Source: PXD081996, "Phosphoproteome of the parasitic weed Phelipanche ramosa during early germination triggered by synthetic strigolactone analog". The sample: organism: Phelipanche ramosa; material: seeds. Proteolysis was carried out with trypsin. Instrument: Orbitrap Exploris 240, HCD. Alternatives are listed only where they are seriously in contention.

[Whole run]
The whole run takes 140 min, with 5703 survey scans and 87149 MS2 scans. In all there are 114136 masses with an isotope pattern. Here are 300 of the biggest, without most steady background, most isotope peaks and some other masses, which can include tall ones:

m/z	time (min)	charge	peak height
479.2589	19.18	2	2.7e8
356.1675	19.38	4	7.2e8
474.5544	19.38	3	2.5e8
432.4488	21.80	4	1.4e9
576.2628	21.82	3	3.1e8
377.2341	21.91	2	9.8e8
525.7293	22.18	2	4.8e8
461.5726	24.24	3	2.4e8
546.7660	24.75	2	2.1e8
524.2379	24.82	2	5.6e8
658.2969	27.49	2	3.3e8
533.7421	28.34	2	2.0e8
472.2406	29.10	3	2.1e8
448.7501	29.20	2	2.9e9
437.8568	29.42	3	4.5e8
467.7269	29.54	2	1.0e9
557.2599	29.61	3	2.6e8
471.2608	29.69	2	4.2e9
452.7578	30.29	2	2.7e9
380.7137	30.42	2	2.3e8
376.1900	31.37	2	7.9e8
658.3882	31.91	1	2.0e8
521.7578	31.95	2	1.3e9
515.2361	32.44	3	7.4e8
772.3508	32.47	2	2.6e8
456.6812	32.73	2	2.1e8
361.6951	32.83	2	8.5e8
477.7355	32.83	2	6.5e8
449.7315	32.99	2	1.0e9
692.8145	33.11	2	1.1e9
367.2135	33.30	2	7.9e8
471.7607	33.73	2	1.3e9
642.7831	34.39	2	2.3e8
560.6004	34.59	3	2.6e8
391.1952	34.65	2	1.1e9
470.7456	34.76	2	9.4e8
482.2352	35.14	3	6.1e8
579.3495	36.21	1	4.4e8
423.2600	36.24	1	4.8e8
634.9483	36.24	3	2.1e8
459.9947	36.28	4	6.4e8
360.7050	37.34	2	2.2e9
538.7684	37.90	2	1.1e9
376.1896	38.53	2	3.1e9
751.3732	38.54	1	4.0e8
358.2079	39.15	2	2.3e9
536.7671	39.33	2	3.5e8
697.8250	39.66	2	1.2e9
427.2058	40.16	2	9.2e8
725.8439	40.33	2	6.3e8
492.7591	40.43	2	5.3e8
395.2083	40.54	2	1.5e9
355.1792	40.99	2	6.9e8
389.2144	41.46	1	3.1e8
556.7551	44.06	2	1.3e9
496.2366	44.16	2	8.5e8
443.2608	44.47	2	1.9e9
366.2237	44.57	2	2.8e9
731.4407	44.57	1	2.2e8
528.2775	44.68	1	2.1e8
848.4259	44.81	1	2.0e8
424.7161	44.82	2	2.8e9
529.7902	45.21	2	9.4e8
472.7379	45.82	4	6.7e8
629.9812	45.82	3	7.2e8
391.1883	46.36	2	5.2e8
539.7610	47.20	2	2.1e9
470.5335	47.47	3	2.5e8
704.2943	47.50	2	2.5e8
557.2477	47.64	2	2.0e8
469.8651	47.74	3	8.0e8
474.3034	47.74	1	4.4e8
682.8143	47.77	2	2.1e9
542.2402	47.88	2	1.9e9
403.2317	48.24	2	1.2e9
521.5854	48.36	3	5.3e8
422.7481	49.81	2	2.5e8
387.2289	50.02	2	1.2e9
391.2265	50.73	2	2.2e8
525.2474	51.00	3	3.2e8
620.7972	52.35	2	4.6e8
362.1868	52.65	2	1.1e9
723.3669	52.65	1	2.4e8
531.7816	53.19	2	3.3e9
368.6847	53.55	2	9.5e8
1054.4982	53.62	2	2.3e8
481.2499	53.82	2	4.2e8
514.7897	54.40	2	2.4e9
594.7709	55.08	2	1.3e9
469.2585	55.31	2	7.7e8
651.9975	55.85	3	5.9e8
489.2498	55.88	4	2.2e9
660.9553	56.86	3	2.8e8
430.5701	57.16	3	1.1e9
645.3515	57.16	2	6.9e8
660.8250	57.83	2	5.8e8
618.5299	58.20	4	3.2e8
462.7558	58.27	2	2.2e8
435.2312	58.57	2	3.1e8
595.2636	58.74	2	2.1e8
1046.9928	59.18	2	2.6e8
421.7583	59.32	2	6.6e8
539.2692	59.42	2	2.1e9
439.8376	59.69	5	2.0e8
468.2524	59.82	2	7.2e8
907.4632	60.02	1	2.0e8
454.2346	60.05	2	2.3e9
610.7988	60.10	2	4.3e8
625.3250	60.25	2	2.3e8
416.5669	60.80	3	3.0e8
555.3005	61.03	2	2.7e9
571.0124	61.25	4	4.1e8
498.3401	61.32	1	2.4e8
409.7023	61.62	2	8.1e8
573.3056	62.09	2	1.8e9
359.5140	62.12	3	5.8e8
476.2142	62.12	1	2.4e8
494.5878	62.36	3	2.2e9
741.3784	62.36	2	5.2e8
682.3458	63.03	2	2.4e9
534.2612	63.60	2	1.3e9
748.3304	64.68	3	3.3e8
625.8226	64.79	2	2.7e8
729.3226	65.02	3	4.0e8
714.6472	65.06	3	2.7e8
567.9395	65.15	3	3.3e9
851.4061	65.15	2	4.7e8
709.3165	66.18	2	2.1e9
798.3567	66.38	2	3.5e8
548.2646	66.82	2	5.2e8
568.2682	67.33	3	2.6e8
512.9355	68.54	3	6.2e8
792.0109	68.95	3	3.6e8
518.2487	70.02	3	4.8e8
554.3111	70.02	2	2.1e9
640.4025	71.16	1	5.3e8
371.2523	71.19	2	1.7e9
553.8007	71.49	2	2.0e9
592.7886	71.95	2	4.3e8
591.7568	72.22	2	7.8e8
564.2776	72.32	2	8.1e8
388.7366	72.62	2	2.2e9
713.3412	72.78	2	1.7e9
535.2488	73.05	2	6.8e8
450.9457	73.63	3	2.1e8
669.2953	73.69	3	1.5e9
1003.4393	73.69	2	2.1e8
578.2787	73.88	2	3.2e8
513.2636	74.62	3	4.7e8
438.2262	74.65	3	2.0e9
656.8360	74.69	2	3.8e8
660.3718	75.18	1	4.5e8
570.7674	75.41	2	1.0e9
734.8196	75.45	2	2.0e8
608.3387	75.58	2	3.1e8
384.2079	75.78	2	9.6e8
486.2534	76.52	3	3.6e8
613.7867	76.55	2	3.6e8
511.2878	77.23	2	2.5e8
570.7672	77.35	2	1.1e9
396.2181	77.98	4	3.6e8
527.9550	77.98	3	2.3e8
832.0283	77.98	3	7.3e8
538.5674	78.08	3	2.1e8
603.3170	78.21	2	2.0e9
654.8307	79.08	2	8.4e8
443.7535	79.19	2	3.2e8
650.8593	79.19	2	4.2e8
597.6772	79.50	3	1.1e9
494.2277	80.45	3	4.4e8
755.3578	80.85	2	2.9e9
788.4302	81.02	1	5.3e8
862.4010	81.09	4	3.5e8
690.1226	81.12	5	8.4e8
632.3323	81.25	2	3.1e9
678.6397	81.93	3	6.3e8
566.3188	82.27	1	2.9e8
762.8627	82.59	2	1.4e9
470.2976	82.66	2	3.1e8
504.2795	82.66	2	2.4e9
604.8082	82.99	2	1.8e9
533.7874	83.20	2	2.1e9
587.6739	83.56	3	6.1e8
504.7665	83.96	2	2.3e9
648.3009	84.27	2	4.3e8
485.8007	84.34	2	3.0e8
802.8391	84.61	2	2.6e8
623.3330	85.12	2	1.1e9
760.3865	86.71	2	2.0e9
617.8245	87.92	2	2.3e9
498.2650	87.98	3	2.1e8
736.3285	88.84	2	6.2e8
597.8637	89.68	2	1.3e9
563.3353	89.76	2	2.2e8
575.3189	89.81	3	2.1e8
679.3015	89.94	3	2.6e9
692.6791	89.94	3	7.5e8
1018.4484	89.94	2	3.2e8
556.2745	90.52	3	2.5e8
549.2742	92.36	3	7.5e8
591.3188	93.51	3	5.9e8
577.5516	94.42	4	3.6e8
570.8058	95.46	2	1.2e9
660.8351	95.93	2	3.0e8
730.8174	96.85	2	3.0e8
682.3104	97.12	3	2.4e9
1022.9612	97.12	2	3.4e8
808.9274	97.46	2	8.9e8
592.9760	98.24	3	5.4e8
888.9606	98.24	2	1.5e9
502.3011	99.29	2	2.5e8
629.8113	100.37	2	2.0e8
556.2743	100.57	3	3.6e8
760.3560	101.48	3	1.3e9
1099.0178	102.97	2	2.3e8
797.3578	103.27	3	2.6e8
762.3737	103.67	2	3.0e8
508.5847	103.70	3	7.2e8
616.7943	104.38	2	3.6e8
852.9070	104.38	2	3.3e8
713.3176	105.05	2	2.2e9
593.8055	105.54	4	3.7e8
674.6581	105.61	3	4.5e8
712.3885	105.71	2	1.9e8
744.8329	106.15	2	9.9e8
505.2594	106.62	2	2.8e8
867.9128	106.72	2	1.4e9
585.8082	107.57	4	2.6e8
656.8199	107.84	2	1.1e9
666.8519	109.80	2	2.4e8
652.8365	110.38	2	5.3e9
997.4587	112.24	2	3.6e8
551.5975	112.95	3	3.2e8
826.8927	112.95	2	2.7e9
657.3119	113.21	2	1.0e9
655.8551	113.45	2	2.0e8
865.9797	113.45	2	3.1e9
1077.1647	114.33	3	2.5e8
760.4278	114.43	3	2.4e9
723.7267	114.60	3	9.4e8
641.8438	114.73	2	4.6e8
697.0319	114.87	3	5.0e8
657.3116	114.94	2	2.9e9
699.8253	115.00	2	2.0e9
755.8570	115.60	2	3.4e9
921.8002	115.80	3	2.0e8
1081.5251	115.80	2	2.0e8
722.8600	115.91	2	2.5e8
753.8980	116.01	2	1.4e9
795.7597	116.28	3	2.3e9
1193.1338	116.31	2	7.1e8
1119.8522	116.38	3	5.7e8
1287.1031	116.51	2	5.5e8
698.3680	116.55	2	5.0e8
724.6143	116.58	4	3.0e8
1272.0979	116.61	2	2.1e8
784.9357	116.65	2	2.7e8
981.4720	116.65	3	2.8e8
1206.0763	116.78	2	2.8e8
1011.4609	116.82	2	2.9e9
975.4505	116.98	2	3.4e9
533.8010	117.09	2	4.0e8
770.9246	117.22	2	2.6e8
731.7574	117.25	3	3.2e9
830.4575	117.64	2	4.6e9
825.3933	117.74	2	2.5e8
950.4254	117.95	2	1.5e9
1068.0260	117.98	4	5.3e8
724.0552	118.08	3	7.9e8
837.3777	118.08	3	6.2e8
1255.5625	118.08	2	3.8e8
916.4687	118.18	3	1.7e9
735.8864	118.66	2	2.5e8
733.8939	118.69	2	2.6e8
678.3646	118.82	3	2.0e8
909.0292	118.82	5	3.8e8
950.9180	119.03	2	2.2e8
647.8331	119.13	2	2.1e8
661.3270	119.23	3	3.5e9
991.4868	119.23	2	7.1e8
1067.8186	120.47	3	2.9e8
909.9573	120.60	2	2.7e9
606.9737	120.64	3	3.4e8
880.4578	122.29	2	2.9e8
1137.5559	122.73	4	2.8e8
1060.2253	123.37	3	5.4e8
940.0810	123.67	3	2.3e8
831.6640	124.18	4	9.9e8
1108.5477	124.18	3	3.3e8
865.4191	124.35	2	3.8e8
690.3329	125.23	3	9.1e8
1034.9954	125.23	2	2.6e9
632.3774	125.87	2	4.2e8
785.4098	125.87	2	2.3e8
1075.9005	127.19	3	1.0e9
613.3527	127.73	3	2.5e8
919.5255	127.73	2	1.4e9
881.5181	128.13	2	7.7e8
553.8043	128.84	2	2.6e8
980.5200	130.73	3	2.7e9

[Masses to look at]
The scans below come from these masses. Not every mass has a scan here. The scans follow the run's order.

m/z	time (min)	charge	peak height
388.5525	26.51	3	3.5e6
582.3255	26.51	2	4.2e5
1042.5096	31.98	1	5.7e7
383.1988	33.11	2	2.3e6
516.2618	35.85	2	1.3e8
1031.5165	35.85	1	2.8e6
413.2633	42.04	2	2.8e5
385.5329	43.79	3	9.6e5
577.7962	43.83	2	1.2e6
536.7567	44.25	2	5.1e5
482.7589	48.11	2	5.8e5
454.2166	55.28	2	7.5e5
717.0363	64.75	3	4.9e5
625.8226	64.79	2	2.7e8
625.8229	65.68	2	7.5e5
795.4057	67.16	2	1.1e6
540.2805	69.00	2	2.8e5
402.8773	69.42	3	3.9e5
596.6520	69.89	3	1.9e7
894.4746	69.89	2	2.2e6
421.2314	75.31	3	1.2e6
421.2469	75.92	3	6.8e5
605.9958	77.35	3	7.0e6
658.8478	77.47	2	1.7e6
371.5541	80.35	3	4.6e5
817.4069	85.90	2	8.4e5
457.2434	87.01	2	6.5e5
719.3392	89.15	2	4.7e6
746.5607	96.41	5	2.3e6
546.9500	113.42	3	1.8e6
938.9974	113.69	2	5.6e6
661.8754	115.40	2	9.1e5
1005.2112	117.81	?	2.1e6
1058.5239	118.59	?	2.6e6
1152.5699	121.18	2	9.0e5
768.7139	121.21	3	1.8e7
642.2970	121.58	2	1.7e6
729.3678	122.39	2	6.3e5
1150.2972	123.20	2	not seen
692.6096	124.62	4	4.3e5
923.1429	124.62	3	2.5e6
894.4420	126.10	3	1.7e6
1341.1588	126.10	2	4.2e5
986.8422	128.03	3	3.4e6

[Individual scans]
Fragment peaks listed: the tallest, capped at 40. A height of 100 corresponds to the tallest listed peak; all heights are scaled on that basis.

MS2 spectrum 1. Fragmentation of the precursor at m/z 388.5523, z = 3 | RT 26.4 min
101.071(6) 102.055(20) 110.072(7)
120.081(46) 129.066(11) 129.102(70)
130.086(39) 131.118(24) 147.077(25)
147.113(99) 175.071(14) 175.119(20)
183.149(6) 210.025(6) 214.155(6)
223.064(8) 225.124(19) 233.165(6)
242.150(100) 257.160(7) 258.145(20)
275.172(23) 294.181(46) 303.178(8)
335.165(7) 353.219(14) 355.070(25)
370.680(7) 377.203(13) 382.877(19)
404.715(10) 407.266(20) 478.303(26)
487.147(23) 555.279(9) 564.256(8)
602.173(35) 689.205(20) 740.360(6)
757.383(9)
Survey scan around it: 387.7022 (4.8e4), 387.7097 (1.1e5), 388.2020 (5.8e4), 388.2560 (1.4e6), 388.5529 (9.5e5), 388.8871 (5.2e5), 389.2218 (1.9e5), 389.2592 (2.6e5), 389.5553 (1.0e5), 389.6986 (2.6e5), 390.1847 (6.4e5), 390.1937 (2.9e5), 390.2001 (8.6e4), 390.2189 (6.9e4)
Peak identities:
- 147.113: y1
- 129.102: b2++
- 294.181: y2
- 120.081: immonium F
- 130.086: y1-NH3
- 478.303: y4
- 407.266: y3
- 258.145: b4++
- 102.055: immonium E
- 382.877: precursor-NH3+++
- 757.383: b7
- 555.279: b5-NH3
- 335.165: b6-NH3++
- 370.680: b7-NH3++
- 740.360: b7-NH3
Suggested sequence: KKEEGNALFK [high, 99%]

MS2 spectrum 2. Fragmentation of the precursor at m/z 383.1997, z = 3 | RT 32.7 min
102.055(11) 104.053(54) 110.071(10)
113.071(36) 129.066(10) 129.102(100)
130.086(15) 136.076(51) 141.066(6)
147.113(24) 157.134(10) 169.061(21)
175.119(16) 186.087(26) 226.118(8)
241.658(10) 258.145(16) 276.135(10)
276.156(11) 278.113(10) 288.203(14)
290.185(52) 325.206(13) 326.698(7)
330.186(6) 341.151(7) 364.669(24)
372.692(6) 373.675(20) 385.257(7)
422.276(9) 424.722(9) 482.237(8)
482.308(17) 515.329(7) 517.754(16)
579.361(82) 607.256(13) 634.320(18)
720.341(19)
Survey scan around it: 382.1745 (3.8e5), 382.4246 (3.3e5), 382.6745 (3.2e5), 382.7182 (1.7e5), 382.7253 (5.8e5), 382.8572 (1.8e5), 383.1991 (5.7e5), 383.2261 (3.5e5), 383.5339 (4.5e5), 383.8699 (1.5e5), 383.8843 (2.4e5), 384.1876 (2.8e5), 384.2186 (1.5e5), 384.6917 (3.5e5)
Peak identities:
- 129.102: y1-H2O
- 147.113: y1
- 720.341: y6
- 258.145: y2-H2O
- 517.754: y9++
- 130.086: y1-NH3
- 607.256: y5
- 276.156: y2
- 102.055: immonium E
- 157.134: a2
- 424.722: y7++
- 482.237: y8++
Suggested sequence: LADKLESDEK [high, 99%]

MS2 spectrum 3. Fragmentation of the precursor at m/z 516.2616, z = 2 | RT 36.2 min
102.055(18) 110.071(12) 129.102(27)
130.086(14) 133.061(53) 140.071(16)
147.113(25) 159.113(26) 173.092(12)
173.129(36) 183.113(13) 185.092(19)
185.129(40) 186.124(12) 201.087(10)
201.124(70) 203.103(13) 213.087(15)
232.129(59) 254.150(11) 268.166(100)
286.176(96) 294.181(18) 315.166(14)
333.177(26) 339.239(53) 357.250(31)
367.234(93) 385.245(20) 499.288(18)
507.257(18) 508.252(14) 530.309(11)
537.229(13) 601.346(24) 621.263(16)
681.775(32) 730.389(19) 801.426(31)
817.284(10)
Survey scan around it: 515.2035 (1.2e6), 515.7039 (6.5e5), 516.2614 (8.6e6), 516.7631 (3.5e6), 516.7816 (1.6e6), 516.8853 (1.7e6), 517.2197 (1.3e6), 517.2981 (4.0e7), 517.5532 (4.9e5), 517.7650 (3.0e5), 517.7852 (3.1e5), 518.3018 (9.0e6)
Peak identities:
- 801.426: y7
- 129.102: y1-H2O
- 147.113: y1
- 601.346: y5
- 730.389: y6
- 507.257: precursor-H2O++
- 102.055: a1
- 294.181: y2
- 621.263: b6-H2O
- 213.087: b2-H2O
- 130.086: y1-NH3
- 203.103: a2
- 110.071: immonium H
- 530.309: y4
Suggested sequence: ETAEAHVFK [high, 99%]

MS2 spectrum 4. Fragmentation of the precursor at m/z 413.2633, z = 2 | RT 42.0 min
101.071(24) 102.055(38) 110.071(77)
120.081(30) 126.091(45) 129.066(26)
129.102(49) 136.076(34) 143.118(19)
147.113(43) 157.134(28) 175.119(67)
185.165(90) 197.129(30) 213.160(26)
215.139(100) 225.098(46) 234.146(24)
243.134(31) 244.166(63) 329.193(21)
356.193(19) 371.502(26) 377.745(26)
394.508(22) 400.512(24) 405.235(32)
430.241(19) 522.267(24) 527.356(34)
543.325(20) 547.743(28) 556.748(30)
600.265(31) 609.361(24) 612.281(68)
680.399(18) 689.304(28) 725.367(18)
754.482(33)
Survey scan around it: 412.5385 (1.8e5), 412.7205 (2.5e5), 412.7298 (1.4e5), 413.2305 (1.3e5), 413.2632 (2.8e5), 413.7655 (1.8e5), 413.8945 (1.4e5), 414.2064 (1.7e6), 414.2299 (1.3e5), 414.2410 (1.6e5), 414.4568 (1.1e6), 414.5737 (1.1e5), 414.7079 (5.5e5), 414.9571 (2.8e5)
Peak identities:
- 129.102: y1-H2O
- 147.113: y1
- 527.356: y5
- 754.482: y8
- 377.745: y8++
- 129.066: b2
- 101.071: a2
- 356.193: b5
Suggested sequence: AGIGGPLIK [low, 60%]; else QK[+42.0106]GILPK [very low, 5%]
The evidence is split between these peptides.

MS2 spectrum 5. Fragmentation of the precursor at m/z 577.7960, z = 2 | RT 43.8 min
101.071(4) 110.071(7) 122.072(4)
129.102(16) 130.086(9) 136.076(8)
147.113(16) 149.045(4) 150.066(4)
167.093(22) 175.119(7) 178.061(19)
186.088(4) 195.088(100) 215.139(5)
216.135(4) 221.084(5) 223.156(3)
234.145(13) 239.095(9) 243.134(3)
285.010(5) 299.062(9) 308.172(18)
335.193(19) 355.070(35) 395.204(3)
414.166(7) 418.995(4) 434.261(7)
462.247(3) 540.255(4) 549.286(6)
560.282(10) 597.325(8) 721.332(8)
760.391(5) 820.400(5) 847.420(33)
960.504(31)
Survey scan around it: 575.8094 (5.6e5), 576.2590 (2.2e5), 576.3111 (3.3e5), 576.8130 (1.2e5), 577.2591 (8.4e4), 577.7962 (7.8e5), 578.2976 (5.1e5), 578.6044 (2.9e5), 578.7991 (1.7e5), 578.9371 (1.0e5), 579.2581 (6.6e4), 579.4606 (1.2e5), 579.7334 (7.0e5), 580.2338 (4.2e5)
Peak identities:
- 195.088: b2
- 847.420: y7
- 960.504: y8
- 167.093: a2
- 335.193: y3
- 308.172: b3
- 147.113: y1
- 129.102: y1-H2O
- 234.145: y2
- 130.086: y1-NH3
- 721.332: b6
- 136.076: immonium Y
- 597.325: y5
- 110.071: immonium H
- 434.261: y4
- 414.166: internal-SYY
- 549.286: y9++
- 760.391: y6
- 820.400: b7
- 540.255: b5-H2O
- 216.135: y2-H2O
- 395.204: b4
Suggested sequence: GHISYYVTSK [high, 99%]

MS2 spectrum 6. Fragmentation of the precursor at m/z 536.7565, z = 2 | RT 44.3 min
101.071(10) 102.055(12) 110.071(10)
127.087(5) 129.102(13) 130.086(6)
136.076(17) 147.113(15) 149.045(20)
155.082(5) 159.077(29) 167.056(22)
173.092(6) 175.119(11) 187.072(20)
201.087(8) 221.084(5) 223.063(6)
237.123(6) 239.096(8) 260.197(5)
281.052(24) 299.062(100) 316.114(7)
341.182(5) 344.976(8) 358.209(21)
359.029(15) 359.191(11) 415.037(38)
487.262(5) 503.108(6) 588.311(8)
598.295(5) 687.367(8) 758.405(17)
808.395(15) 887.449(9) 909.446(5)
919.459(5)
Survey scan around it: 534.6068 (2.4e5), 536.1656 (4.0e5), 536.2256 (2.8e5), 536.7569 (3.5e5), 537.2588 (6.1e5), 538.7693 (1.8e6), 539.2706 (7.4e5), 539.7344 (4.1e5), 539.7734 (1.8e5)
Peak identities:
- 136.076: immonium Y
- 808.395: y8
- 175.119: y1
- 588.311: y6
- 237.123: a2
- 487.262: y5
- 909.446: y9
Suggested sequence: YTGYTGPSAR [fairly high, 90%]

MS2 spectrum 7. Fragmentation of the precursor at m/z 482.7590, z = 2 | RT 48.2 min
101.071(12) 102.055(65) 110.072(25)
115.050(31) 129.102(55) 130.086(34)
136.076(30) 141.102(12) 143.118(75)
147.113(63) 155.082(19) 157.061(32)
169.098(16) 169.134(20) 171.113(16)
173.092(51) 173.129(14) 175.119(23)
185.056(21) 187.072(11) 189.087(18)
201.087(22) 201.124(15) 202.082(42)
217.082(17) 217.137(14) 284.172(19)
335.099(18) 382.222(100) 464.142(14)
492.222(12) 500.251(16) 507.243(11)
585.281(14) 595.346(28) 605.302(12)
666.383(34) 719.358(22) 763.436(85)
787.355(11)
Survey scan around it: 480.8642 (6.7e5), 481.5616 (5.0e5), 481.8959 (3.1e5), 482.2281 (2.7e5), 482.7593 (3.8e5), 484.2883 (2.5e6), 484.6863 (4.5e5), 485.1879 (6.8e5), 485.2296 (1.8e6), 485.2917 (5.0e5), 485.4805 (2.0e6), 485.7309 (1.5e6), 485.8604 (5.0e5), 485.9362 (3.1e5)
Peak identities:
- 382.222: y7++
- 763.436: y7
- 147.113: y1
- 129.102: y1-H2O
- 202.082: b2
- 130.086: y1-NH3
- 666.383: y6
- 136.076: immonium Y
- 595.346: y5
- 185.056: b2-NH3
Suggested sequence: SNPAYSVVK [high, 98%]

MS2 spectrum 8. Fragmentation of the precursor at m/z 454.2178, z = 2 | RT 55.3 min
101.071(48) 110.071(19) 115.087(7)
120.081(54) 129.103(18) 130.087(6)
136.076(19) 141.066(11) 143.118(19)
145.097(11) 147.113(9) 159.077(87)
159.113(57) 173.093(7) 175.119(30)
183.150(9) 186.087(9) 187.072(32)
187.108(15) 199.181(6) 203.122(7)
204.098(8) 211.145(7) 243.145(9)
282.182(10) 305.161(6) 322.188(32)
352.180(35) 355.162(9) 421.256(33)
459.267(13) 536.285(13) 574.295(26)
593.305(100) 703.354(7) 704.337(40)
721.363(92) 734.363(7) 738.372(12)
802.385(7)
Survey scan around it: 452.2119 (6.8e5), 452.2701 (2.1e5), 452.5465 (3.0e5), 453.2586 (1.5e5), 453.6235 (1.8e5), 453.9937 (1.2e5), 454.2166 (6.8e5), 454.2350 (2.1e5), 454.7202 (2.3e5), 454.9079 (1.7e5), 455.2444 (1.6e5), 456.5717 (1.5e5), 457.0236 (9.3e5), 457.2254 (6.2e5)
Peak identities:
- 593.305: y5
- 721.363: y6
- 159.077: a2
- 120.081: immonium F
- 101.071: immonium Q
- 704.337: y6-NH3
- 352.180: y6-H2O++
- 421.256: y3
- 187.072: b2
- 322.188: y2
- 175.119: y1
- 536.285: y4
- 186.087: internal-QG
- 703.354: y6-H2O
- 305.161: y2-NH3
Suggested sequence: DAQGDVFR [high, 99%]

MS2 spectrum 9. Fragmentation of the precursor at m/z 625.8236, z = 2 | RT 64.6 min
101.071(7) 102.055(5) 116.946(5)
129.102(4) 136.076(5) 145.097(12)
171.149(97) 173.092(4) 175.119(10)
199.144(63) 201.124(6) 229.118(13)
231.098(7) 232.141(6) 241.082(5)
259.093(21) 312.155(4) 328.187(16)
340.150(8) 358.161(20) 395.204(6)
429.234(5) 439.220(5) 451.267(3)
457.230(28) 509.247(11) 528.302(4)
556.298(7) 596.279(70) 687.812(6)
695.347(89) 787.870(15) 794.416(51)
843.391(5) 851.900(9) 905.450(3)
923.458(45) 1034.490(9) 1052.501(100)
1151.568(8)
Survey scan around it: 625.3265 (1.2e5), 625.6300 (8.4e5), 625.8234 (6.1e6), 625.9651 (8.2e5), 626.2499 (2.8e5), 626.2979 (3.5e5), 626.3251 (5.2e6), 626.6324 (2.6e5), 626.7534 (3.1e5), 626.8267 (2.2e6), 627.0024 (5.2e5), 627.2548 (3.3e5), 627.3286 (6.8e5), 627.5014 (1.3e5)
Peak identities: none
Suggested sequence: no peptide assigned

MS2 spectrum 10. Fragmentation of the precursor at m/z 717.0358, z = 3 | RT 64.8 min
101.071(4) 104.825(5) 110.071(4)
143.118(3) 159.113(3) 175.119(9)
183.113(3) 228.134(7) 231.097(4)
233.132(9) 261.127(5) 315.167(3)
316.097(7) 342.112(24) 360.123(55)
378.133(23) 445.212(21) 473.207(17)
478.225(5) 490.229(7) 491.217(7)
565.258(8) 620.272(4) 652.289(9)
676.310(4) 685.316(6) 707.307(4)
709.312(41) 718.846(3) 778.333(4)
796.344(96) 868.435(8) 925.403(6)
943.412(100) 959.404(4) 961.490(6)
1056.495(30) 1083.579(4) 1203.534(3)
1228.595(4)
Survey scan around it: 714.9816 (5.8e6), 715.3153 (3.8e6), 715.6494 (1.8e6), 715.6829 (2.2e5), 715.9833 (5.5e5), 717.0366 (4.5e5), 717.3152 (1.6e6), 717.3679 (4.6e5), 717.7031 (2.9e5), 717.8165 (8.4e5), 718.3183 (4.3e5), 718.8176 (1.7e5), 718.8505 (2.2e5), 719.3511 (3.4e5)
Peak identities:
- 868.435: y17++
- 228.134: b2
- 961.490: y19++
- 1083.579: y11
- 110.071: immonium H
- 315.167: b3
Suggested sequence: LNSVGEESHLAIETSGHGALK [low, 60%]

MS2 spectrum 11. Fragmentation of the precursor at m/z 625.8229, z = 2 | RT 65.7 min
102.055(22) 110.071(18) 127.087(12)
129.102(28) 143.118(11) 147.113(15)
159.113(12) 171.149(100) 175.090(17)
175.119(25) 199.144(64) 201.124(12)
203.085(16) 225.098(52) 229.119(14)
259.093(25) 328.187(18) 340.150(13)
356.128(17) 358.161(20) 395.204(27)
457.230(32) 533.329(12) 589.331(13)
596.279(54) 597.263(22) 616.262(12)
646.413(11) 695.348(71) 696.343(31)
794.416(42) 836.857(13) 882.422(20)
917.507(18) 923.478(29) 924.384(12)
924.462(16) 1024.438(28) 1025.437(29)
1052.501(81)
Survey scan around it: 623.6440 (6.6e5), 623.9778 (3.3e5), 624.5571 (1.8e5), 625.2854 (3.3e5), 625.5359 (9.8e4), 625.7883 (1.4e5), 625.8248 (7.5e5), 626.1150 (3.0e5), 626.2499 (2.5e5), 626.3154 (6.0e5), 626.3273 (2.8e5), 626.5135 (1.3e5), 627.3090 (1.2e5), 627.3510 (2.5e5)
Peak identities: none
Suggested sequence: no reliable match

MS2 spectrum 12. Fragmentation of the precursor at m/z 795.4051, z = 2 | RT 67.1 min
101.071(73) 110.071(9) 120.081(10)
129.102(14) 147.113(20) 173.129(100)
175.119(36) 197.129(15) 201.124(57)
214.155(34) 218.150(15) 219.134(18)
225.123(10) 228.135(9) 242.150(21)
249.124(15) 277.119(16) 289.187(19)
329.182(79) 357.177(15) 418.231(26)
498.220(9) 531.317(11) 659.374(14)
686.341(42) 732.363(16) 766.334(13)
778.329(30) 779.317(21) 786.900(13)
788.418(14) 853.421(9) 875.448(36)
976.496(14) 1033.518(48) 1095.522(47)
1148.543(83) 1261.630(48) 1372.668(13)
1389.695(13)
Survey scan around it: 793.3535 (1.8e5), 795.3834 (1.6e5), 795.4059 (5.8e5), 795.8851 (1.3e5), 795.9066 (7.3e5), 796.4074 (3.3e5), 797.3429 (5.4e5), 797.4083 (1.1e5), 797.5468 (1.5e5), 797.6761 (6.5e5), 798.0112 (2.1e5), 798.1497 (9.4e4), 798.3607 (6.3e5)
Peak identities:
- 173.129: a2
- 1148.543: y11
- 329.182: b3
- 101.071: immonium Q
- 201.124: b2
- 1261.630: y12
- 1033.518: y10
- 686.341: y13-H2O++
- 214.155: internal-QI-CO
- 418.231: y4
- 242.150: internal-QI
- 147.113: y1
- 289.187: y3
- 218.150: y2
- 357.177: internal-QID
- 129.102: y1-H2O
- 976.496: y9
- 659.374: y6
- 788.418: y7
- 1372.668: b13
- 786.900: precursor-NH3++
- 1389.695: y13
- 531.317: y5
- 228.135: internal-VQ
Suggested sequence: TVQIDGSTEQIEAAK [high, 98%]

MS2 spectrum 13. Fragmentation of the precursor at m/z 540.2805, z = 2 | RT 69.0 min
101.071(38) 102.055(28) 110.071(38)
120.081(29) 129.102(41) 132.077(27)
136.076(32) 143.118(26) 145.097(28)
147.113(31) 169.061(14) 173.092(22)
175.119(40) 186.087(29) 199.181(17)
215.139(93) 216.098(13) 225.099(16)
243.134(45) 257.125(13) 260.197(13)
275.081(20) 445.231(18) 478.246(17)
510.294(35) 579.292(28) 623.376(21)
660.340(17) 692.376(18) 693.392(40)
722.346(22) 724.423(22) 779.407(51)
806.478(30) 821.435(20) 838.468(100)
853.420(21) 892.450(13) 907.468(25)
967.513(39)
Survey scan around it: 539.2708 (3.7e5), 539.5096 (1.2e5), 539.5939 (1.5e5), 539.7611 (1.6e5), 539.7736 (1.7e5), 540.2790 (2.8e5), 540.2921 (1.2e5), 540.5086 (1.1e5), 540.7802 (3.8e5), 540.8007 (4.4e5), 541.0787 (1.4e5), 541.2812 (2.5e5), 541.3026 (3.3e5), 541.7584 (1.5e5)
Peak identities: none
Suggested sequence: no confident match

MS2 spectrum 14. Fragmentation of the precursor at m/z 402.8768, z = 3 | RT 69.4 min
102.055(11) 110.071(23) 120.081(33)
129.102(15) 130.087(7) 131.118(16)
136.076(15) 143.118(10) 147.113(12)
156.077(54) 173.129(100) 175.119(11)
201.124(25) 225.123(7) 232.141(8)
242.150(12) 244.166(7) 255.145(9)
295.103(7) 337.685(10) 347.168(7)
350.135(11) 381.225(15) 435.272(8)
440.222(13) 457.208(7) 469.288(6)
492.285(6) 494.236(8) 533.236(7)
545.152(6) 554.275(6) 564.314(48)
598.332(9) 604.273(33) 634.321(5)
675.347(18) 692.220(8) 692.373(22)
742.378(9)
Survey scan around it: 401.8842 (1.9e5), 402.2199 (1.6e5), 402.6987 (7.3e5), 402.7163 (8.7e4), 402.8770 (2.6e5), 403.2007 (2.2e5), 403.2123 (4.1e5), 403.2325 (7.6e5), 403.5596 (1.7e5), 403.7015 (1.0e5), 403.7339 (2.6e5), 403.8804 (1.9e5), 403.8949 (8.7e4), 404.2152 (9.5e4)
Peak identities:
- 120.081: immonium F
- 110.071: immonium H
- 136.076: immonium Y
- 129.102: y1-H2O
- 440.222: y7++
- 147.113: y1
- 742.378: y6
- 130.087: y1-NH3
- 554.275: y9++
- 492.285: y4
Suggested sequence: VDIHSYPTFK [high, 99%]

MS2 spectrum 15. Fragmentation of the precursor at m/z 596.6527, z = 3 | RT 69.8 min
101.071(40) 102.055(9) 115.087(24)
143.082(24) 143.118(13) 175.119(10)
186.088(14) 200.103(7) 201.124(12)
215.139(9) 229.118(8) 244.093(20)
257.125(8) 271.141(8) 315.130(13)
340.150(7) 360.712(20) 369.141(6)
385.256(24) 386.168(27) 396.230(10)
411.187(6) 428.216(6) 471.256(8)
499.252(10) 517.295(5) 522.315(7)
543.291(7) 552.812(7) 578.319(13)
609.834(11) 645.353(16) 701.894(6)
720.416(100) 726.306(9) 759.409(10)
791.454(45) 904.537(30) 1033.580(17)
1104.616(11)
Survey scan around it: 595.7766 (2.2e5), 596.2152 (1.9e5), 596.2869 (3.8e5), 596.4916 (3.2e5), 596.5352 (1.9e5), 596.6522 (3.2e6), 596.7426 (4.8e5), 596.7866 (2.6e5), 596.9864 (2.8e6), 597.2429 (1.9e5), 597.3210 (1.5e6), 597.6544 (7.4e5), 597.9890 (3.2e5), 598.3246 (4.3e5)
Peak identities:
- 720.416: y6
- 791.454: y7
- 101.071: immonium Q
- 904.537: y8
- 386.168: b4
- 385.256: y3
- 115.087: a2
- 143.082: b2
- 244.093: internal-QD
- 360.712: y6++
- 1033.580: y9
- 645.353: y12++
- 186.088: internal-AN
- 315.130: internal-AQD
- 201.124: internal-DI-CO
- 609.834: y11++
- 1104.616: y10
- 396.230: y7++
- 499.252: b5
- 175.119: y1
- 759.409: y14++
- 102.055: immonium E
- 271.141: b3
- 471.256: a5
- 229.118: internal-DI
- 257.125: internal-ANA
- 522.315: y4
- 552.812: y10++
- 200.103: internal-AQ
- 701.894: y13++
- 428.216: internal-AQDI
- 369.141: b4-NH3
- 517.295: y9++
Suggested sequence: AAQDIANAELAPTHPIR [high, 99%]

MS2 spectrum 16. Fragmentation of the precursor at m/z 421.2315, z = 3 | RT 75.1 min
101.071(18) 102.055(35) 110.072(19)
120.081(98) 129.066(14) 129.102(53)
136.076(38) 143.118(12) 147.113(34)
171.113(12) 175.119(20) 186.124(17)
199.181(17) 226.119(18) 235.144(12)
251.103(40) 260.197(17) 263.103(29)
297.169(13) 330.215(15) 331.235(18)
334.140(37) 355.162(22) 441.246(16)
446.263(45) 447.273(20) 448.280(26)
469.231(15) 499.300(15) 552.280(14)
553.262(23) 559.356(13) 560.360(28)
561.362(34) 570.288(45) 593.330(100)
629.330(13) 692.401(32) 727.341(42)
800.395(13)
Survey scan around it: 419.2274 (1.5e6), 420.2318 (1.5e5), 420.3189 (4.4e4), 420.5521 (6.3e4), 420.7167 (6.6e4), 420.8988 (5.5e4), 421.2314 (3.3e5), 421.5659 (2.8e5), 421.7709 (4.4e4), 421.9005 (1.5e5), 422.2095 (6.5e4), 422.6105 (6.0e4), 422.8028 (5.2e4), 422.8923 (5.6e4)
Peak identities:
- 593.330: y5
- 120.081: immonium F
- 129.102: y1-H2O
- 446.263: y4
- 570.288: b5
- 334.140: internal-FDA
- 102.055: immonium E
- 147.113: y1
- 692.401: y6
- 263.103: internal-FD
- 553.262: b5-NH3
- 355.162: internal-PQE
- 331.235: y3
- 226.119: internal-PQ
- 101.071: immonium Q
- 260.197: y2
- 441.246: b4
- 552.280: b5-H2O
- 297.169: y5++
Suggested sequence: KSPQEVFDAIK [low, 50%]; else KSPQEVFDALK [low, 50%]
These differ only by I and L, which have the same mass.

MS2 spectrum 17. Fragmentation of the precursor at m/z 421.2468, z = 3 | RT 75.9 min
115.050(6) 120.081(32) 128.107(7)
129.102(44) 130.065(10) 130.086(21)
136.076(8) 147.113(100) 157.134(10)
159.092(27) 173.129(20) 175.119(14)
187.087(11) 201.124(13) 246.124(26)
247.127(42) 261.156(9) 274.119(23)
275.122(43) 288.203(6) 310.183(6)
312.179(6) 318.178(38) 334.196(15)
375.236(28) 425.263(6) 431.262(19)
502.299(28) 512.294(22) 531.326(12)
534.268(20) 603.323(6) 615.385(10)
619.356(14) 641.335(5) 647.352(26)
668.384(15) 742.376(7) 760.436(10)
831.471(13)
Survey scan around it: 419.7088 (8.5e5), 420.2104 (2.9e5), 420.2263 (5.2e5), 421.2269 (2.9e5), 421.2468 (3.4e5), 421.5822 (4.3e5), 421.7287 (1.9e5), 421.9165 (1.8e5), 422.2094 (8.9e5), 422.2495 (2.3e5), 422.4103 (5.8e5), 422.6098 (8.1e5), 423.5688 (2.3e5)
Peak identities:
- 147.113: y1
- 129.102: y1-H2O
- 318.178: y4
- 120.081: immonium F
- 502.299: y6
- 647.352: b5
- 130.086: y1-NH3
- 431.262: y5
- 619.356: a5
- 831.471: b7
- 760.436: b6
- 615.385: y7
- 261.156: y3
Suggested sequence: FRE[+14.0157]TVLALGGGK [very low, 35%]; else FR[+14.0157]ETVLALGGGK [very low, 25%]
The doubt is over which residue is modified.

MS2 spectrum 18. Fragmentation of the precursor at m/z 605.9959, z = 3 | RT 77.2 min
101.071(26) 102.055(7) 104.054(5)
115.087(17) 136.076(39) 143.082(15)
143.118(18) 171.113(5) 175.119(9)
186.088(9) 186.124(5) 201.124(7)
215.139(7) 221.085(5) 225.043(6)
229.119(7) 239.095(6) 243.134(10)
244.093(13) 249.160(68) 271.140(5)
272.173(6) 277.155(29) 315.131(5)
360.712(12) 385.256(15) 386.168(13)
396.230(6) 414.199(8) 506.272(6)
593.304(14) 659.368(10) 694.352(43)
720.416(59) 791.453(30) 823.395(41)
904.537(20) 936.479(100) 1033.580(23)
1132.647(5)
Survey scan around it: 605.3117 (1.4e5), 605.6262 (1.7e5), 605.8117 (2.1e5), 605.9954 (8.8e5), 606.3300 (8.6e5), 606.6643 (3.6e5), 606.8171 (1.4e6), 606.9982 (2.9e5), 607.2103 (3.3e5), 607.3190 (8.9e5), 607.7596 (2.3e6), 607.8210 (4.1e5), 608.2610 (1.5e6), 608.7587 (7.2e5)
Peak identities: none
Suggested sequence: unknown

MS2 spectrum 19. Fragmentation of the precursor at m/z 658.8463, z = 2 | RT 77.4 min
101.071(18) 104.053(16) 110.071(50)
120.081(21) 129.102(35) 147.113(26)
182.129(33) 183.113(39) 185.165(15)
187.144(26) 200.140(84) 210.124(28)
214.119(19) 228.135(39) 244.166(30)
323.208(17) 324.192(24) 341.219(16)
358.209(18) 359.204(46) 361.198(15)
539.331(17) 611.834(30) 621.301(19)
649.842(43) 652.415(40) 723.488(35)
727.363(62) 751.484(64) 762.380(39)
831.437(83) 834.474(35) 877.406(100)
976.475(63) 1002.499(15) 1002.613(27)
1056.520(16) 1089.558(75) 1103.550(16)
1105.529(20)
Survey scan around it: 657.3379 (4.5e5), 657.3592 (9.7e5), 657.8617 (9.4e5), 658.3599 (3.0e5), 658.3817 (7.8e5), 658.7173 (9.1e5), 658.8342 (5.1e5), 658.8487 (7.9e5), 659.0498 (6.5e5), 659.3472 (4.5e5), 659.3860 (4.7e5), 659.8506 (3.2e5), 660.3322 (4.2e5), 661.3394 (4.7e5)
Peak identities:
- 877.406: y7
- 200.140: a2
- 1089.558: y9
- 976.475: y8
- 649.842: precursor-H2O++
- 228.135: b2
- 762.380: y6
- 129.102: y1-H2O
- 244.166: y2
- 210.124: b2-H2O
- 147.113: y1
- 324.192: b3-NH3
- 120.081: immonium F
- 358.209: y3
- 101.071: a1
- 323.208: b3-H2O
- 341.219: b3
Suggested sequence: QVLVDFQENPK [high, 99%]

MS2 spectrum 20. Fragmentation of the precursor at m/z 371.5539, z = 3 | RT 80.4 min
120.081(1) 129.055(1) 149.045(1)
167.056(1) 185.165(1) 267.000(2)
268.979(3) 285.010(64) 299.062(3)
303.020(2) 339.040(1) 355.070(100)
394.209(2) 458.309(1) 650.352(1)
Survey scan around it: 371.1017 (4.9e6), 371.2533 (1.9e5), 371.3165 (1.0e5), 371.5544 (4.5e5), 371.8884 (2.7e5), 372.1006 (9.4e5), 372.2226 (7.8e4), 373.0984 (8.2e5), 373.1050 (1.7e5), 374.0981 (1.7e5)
Peak identities:
- 394.209: y6++
- 650.352: y5
- 120.081: immonium F
Suggested sequence: LLVHLQFDK [fairly high, 90%]

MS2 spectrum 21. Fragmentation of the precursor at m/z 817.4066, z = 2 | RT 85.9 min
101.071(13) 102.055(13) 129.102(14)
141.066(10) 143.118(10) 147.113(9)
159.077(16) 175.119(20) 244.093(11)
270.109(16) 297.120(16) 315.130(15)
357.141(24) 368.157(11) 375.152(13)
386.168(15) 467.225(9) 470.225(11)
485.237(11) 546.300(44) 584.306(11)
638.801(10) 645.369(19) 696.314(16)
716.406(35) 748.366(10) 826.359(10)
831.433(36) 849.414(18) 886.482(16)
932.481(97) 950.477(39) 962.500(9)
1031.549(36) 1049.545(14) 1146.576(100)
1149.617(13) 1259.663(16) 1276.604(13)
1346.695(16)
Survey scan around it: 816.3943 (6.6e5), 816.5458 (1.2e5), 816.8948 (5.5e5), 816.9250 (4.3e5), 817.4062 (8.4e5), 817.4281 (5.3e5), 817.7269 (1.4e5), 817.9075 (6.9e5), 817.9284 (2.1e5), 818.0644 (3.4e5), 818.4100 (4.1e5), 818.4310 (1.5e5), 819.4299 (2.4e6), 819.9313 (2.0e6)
Peak identities:
- 1146.576: y11
- 932.481: y9
- 546.300: y5
- 1031.549: y10
- 831.433: y8
- 716.406: y7
- 357.141: b4-H2O
- 175.119: y1
- 645.369: y6
- 1346.695: y13
- 1259.663: y12
- 270.109: b3-H2O
- 159.077: b2
- 375.152: b4
- 102.055: immonium E
- 470.225: b5-H2O
- 141.066: b2-H2O
Suggested sequence: GTESIDVTDAVGSNIR [high, 99%]

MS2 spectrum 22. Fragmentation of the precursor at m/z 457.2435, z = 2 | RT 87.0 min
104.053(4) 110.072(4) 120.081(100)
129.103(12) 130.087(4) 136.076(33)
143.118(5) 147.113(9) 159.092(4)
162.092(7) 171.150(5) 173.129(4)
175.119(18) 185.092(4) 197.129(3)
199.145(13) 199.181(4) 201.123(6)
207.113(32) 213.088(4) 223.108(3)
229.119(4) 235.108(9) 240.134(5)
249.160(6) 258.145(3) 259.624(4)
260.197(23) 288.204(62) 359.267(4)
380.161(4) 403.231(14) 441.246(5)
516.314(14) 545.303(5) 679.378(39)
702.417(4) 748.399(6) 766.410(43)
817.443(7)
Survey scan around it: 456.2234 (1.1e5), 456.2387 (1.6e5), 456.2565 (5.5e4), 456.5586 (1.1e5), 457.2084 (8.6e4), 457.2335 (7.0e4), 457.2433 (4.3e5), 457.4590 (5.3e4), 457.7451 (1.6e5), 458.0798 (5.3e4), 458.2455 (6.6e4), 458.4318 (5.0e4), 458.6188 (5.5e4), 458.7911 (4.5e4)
Peak identities:
- 120.081: immonium F
- 288.204: y2
- 766.410: y6
- 679.378: y5
- 136.076: immonium Y
- 207.113: a2
- 175.119: y1
- 516.314: y4
- 403.231: y3
- 235.108: b2
- 201.123: internal-ID-CO
- 748.399: y6-H2O
- 380.161: b3-H2O
- 229.119: internal-ID
Suggested sequence: FSYIDIR [fairly high, 95%]

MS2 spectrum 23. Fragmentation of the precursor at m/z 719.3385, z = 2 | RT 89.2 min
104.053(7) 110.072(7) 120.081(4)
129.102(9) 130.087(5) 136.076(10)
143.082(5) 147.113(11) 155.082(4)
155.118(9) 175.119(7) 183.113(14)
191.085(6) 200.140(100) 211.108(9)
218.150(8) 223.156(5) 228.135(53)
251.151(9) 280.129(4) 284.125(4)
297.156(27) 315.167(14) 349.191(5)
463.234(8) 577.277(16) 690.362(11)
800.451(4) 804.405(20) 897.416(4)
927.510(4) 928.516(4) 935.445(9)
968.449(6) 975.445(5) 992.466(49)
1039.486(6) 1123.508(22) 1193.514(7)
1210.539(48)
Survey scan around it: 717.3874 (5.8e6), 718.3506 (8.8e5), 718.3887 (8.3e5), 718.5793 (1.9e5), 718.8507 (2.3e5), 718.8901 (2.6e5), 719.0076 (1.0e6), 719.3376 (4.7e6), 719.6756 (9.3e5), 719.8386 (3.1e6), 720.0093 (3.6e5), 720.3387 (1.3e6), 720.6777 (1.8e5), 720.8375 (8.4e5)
Peak identities:
- 200.140: a2
- 228.135: b2
- 992.466: y9
- 1210.539: y11
- 297.156: b3-H2O
- 1123.508: y10
- 804.405: y7
- 577.277: y5
- 315.167: b3
- 147.113: y1
- 690.362: y6
- 935.445: y8
- 211.108: b2-NH3
- 129.102: y1-H2O
- 463.234: y4
- 218.150: y2
- 104.053: immonium M
- 1193.514: y11-NH3
- 130.087: y1-NH3
- 975.445: b9
- 349.191: y3
Suggested sequence: NLSMGMNLNNMAK [high, 99%]

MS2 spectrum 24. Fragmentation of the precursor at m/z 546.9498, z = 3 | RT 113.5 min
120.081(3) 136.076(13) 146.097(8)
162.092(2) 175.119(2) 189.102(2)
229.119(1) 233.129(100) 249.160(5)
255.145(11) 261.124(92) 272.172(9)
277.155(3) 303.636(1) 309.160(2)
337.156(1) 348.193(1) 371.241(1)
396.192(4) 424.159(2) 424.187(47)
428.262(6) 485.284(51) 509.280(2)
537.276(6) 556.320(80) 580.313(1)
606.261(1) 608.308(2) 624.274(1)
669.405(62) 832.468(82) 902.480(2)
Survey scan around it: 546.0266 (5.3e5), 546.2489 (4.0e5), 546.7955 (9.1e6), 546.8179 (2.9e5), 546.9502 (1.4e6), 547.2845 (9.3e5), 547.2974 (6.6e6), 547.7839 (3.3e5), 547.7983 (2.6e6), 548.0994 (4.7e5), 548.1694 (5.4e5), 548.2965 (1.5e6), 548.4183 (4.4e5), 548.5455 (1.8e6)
Peak identities:
- 424.159: b4
- 902.480: y8
- 606.261: b6-H2O
- 303.636: b6-H2O++
- 624.274: b6
Suggested sequence: HN[+0.9840]GNISLDDVIEIAK [low, 45%]; else HNGN[+0.9840]ISLDDVIEIAK [very low, 5%]
The doubt is over which residue is modified.

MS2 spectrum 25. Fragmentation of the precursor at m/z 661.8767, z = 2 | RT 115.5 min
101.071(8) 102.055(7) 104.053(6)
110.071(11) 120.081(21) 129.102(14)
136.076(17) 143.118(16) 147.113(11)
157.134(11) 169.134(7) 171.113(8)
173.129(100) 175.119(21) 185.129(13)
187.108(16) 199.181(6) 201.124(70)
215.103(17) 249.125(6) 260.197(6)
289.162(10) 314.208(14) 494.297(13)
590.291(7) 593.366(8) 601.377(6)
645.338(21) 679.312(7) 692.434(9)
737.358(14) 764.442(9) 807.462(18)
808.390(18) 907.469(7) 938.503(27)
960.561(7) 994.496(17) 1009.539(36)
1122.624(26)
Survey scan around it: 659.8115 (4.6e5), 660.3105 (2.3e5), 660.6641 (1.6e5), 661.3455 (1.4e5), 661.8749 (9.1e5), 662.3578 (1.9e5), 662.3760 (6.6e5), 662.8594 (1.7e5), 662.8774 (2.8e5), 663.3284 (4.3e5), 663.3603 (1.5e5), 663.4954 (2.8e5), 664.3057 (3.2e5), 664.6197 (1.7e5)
Peak identities:
- 173.129: a2
- 201.124: b2
- 1009.539: y9
- 938.503: y8
- 1122.624: y10
- 807.462: y7
- 136.076: immonium Y
- 215.103: internal-DV
- 187.108: internal-DV-CO
- 129.102: y1-H2O
- 314.208: b3
- 185.129: internal-LA
- 494.297: y4
- 157.134: internal-LA-CO
- 147.113: y1
- 692.434: y6
- 593.366: y5
- 260.197: y2
- 104.053: immonium M
Suggested sequence: TVLAMDVVYALK [medium, 75%]

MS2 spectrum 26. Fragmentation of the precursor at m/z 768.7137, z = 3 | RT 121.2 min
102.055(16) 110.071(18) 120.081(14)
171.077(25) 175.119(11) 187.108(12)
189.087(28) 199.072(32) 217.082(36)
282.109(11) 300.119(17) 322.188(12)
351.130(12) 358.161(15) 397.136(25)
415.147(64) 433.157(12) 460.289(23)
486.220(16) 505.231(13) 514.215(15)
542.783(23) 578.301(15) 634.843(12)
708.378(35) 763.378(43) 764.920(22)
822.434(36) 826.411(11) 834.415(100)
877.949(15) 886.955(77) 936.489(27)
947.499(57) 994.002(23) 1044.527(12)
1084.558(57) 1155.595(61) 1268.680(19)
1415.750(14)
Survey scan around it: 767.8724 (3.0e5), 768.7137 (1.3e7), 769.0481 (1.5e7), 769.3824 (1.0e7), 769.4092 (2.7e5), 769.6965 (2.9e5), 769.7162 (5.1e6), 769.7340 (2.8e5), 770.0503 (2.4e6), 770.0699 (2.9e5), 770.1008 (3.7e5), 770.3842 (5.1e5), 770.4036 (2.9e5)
Peak identities:
- 834.415: y8
- 886.955: y16++
- 415.147: b4-H2O
- 1155.595: y11
- 1084.558: y10
- 947.499: y9
- 763.378: y7
- 822.434: y15++
- 217.082: b2
- 708.378: y13++
- 199.072: b2-H2O
- 189.087: a2
- 936.489: y17++
- 994.002: y18++
- 542.783: y10++
- 460.289: y4
- 764.920: y14++
- 1268.680: y12
- 110.071: immonium H
- 300.119: b3-H2O
- 102.055: a1
- 877.949: y16-H2O++
- 358.161: internal-EDL
- 578.301: y11++
- 514.215: b5-H2O
- 120.081: immonium F
- 1415.750: y13
- 505.231: internal-EDLF
- 634.843: y12++
- 322.188: internal-IAH
- 433.157: b4
- 1044.527: y19++
- 175.119: y1
Suggested sequence: ESTDVEDLFIAHIAGMDTLAR [high, 99%]

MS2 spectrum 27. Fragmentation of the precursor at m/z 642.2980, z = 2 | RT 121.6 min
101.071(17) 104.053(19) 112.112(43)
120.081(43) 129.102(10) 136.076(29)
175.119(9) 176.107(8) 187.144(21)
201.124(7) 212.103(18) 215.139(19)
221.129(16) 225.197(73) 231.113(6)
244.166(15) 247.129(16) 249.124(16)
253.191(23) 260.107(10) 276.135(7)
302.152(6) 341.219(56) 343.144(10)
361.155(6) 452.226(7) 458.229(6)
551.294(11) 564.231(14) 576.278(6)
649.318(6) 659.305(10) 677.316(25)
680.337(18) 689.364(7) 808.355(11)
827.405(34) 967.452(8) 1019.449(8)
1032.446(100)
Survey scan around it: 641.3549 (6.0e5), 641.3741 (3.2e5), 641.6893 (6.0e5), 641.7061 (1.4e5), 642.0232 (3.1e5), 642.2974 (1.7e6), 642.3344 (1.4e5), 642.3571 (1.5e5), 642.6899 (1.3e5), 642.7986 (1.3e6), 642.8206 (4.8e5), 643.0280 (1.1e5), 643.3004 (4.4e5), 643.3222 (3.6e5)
Peak identities:
- 120.081: immonium F
- 677.316: b6
- 104.053: immonium M
- 101.071: immonium Q
- 221.129: a2
- 249.124: b2
- 247.129: y2
- 808.355: b7
- 343.144: internal-MQT-H2O
- 659.305: b6-H2O
- 1019.449: b9-H2O
- 649.318: a6
- 361.155: internal-MQT
- 231.113: b2-H2O
- 458.229: y4-H2O
- 302.152: b3-H2O
Suggested sequence: FTAEEVMQTID [fairly high, 90%]
Apparently also in the isolation window: GFKDQIYDIFQLLPPK (3+), giving y2 244.166, y3 341.219, b5 576.278, b6 689.364, b8 967.452

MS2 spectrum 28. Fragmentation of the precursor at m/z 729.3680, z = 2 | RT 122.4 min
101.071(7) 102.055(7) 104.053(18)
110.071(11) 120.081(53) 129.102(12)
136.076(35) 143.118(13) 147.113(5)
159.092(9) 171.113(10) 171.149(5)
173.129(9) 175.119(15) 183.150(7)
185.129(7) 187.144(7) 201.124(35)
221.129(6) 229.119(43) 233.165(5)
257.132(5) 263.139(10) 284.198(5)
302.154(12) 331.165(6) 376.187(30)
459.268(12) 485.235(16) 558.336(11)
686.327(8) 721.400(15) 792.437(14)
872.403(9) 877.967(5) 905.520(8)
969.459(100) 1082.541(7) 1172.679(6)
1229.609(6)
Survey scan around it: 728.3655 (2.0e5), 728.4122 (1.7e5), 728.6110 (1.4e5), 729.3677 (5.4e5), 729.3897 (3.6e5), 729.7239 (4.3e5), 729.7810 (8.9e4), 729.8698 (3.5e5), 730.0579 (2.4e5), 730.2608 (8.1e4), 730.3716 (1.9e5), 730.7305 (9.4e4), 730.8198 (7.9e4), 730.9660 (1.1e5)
Peak identities: none
Suggested sequence: unidentified

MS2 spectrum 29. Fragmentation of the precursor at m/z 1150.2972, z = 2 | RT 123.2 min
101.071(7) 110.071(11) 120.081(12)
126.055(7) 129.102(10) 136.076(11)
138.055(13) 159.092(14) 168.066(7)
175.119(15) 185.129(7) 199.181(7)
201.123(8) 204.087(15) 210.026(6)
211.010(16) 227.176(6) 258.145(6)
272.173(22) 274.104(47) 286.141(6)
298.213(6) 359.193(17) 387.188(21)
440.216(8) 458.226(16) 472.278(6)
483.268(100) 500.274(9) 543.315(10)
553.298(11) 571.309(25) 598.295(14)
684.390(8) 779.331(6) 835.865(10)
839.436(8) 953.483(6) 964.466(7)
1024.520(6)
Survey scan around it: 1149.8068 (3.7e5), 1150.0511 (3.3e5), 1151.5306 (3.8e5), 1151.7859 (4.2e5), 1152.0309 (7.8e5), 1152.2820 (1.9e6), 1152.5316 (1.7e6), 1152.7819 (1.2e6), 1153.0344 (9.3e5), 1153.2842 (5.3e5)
Peak identities: none
Suggested sequence: unassigned

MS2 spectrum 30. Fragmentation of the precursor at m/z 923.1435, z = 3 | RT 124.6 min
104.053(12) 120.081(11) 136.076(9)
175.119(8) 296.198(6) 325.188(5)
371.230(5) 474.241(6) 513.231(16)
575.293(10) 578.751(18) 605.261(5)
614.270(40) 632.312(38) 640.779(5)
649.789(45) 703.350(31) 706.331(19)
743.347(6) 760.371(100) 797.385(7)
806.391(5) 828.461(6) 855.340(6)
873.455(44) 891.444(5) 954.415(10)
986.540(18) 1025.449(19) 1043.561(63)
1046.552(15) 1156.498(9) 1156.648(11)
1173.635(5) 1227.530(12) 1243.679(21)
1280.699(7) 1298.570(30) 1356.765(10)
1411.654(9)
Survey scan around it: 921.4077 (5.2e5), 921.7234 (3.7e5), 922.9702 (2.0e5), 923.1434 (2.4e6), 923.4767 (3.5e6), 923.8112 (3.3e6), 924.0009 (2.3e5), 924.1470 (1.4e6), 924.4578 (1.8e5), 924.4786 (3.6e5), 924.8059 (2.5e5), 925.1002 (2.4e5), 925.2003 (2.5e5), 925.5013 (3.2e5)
Peak identities:
- 760.371: y8
- 1043.561: y11
- 649.789: b13++
- 873.455: y9
- 614.270: b12++
- 632.312: y6
- 703.350: y7
- 1298.570: b13
- 1243.679: y13
- 706.331: b14++
- 1025.449: b10
- 578.751: b11++
- 986.540: y10
- 513.231: b10++
- 1227.530: b12
- 104.053: immonium M
- 1156.648: y12
- 1356.765: y14
- 575.293: y5
- 1156.498: b11
- 1411.654: b14
- 175.119: y1
- 797.385: b16-H2O++
- 474.241: y4
- 743.347: y8-NH3
- 806.391: b16++
- 640.779: b13-H2O++
- 891.444: b18++
- 605.261: b12-H2O++
- 371.230: internal-ISLG
Suggested sequence: LSHDADAEVSMAAIISLGLIGAGTNNAR [high, 99%]

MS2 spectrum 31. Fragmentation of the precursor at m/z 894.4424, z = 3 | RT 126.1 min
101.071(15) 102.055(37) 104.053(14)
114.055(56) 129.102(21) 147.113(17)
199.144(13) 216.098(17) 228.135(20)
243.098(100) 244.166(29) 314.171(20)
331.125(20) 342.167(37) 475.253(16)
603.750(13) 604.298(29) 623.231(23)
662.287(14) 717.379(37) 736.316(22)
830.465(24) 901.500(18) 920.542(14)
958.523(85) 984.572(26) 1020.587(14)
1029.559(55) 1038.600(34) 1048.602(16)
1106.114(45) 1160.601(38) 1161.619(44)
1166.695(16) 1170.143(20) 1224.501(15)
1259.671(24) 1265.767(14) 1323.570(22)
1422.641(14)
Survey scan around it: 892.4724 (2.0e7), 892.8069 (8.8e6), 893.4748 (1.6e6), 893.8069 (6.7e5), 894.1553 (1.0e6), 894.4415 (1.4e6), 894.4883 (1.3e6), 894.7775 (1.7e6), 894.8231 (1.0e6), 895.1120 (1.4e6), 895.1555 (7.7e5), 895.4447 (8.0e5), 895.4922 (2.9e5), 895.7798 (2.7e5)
Peak identities:
- 958.523: y9
- 1029.559: y10
- 1160.601: y11
- 102.055: immonium E
- 717.379: y6
- 604.298: y5
- 830.465: y7
- 1259.671: y12
- 623.231: b5
- 736.316: b6
- 1323.570: b13
- 129.102: y1-H2O
- 331.125: b3
- 901.500: y8
- 147.113: y1
- 216.098: b2
- 475.253: y4
- 1224.501: b12
- 101.071: immonium Q
- 104.053: immonium M
- 1422.641: b14
- 199.144: internal-VV
Suggested sequence: SQDYEIGDGTTGVVVMAGALLEQAEK [high, 99%]

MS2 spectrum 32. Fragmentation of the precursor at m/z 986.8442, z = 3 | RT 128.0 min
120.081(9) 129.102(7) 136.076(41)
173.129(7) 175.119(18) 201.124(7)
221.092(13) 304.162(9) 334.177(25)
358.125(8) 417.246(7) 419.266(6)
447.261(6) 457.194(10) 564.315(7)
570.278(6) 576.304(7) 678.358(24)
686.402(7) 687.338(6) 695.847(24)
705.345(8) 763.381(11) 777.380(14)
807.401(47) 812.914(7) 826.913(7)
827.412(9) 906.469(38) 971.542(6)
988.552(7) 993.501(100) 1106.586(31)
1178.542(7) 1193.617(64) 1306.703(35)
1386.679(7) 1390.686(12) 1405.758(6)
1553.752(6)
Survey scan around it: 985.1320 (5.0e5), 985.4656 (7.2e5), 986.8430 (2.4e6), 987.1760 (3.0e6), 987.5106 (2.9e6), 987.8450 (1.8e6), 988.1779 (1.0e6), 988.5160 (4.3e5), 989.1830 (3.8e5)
Peak identities:
- 807.401: y6
- 136.076: immonium Y
- 906.469: y7
- 334.177: b3
- 678.358: y5
- 695.847: b12++
- 175.119: y1
- 777.380: b13++
- 221.092: b2
- 1390.686: b12
- 827.412: b14++ M+1
- 120.081: immonium F
- 304.162: y2
- 564.315: y4
- 201.124: internal-TV
- 417.246: y3
- 173.129: internal-TV-CO
- 826.913: b14++
- 1553.752: b13
- 419.266: a4
- 687.338: b12-NH3++
- 447.261: b4
Suggested sequence: YGLLDETQNKLDYVLALTVENFLER as its M+2 isotope [fairly high, 90%]

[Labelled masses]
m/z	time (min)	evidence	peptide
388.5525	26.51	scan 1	KKEEGNALFK
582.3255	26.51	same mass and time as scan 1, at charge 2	KKEEGNALFK
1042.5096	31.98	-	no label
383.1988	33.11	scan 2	LADKLESDEK
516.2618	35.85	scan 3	ETAEAHVFK
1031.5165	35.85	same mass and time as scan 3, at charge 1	ETAEAHVFK
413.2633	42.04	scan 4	AGIGGPLIK (uncertain)
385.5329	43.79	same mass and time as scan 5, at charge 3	GHISYYVTSK
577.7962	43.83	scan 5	GHISYYVTSK
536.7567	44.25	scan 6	YTGYTGPSAR
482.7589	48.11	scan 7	SNPAYSVVK
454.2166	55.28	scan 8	DAQGDVFR
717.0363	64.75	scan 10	LNSVGEESHLAIETSGHGALK (uncertain)
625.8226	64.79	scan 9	no label
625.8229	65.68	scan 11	no label
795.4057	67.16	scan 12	TVQIDGSTEQIEAAK
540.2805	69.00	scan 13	no label
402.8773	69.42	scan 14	VDIHSYPTFK
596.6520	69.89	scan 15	AAQDIANAELAPTHPIR
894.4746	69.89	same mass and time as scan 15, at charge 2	AAQDIANAELAPTHPIR
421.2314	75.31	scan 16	KSPQEVFDAIK (I or L uncertain)
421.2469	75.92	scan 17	FRE[+14.0157]TVLALGGGK (only a guess)
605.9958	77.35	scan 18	no label
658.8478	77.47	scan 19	QVLVDFQENPK
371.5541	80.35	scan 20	LLVHLQFDK
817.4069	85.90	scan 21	GTESIDVTDAVGSNIR
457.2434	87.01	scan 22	FSYIDIR
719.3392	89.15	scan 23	NLSMGMNLNNMAK
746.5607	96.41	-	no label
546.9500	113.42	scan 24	HN[+0.9840]GNISLDDVIEIAK (only a guess)
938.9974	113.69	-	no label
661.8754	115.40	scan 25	TVLAMDVVYALK (uncertain)
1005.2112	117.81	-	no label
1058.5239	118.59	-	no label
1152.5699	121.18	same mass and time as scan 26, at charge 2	ESTDVEDLFIAHIAGMDTLAR
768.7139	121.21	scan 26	ESTDVEDLFIAHIAGMDTLAR
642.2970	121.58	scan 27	FTAEEVMQTID
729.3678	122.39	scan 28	no label
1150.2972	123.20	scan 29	no label
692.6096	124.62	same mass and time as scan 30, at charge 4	LSHDADAEVSMAAIISLGLIGAGTNNAR
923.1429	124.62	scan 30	LSHDADAEVSMAAIISLGLIGAGTNNAR
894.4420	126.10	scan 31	SQDYEIGDGTTGVVVMAGALLEQAEK
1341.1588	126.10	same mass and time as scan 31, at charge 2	SQDYEIGDGTTGVVVMAGALLEQAEK
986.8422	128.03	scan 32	YGLLDETQNKLDYVLALTVENFLER as its M+2 isotope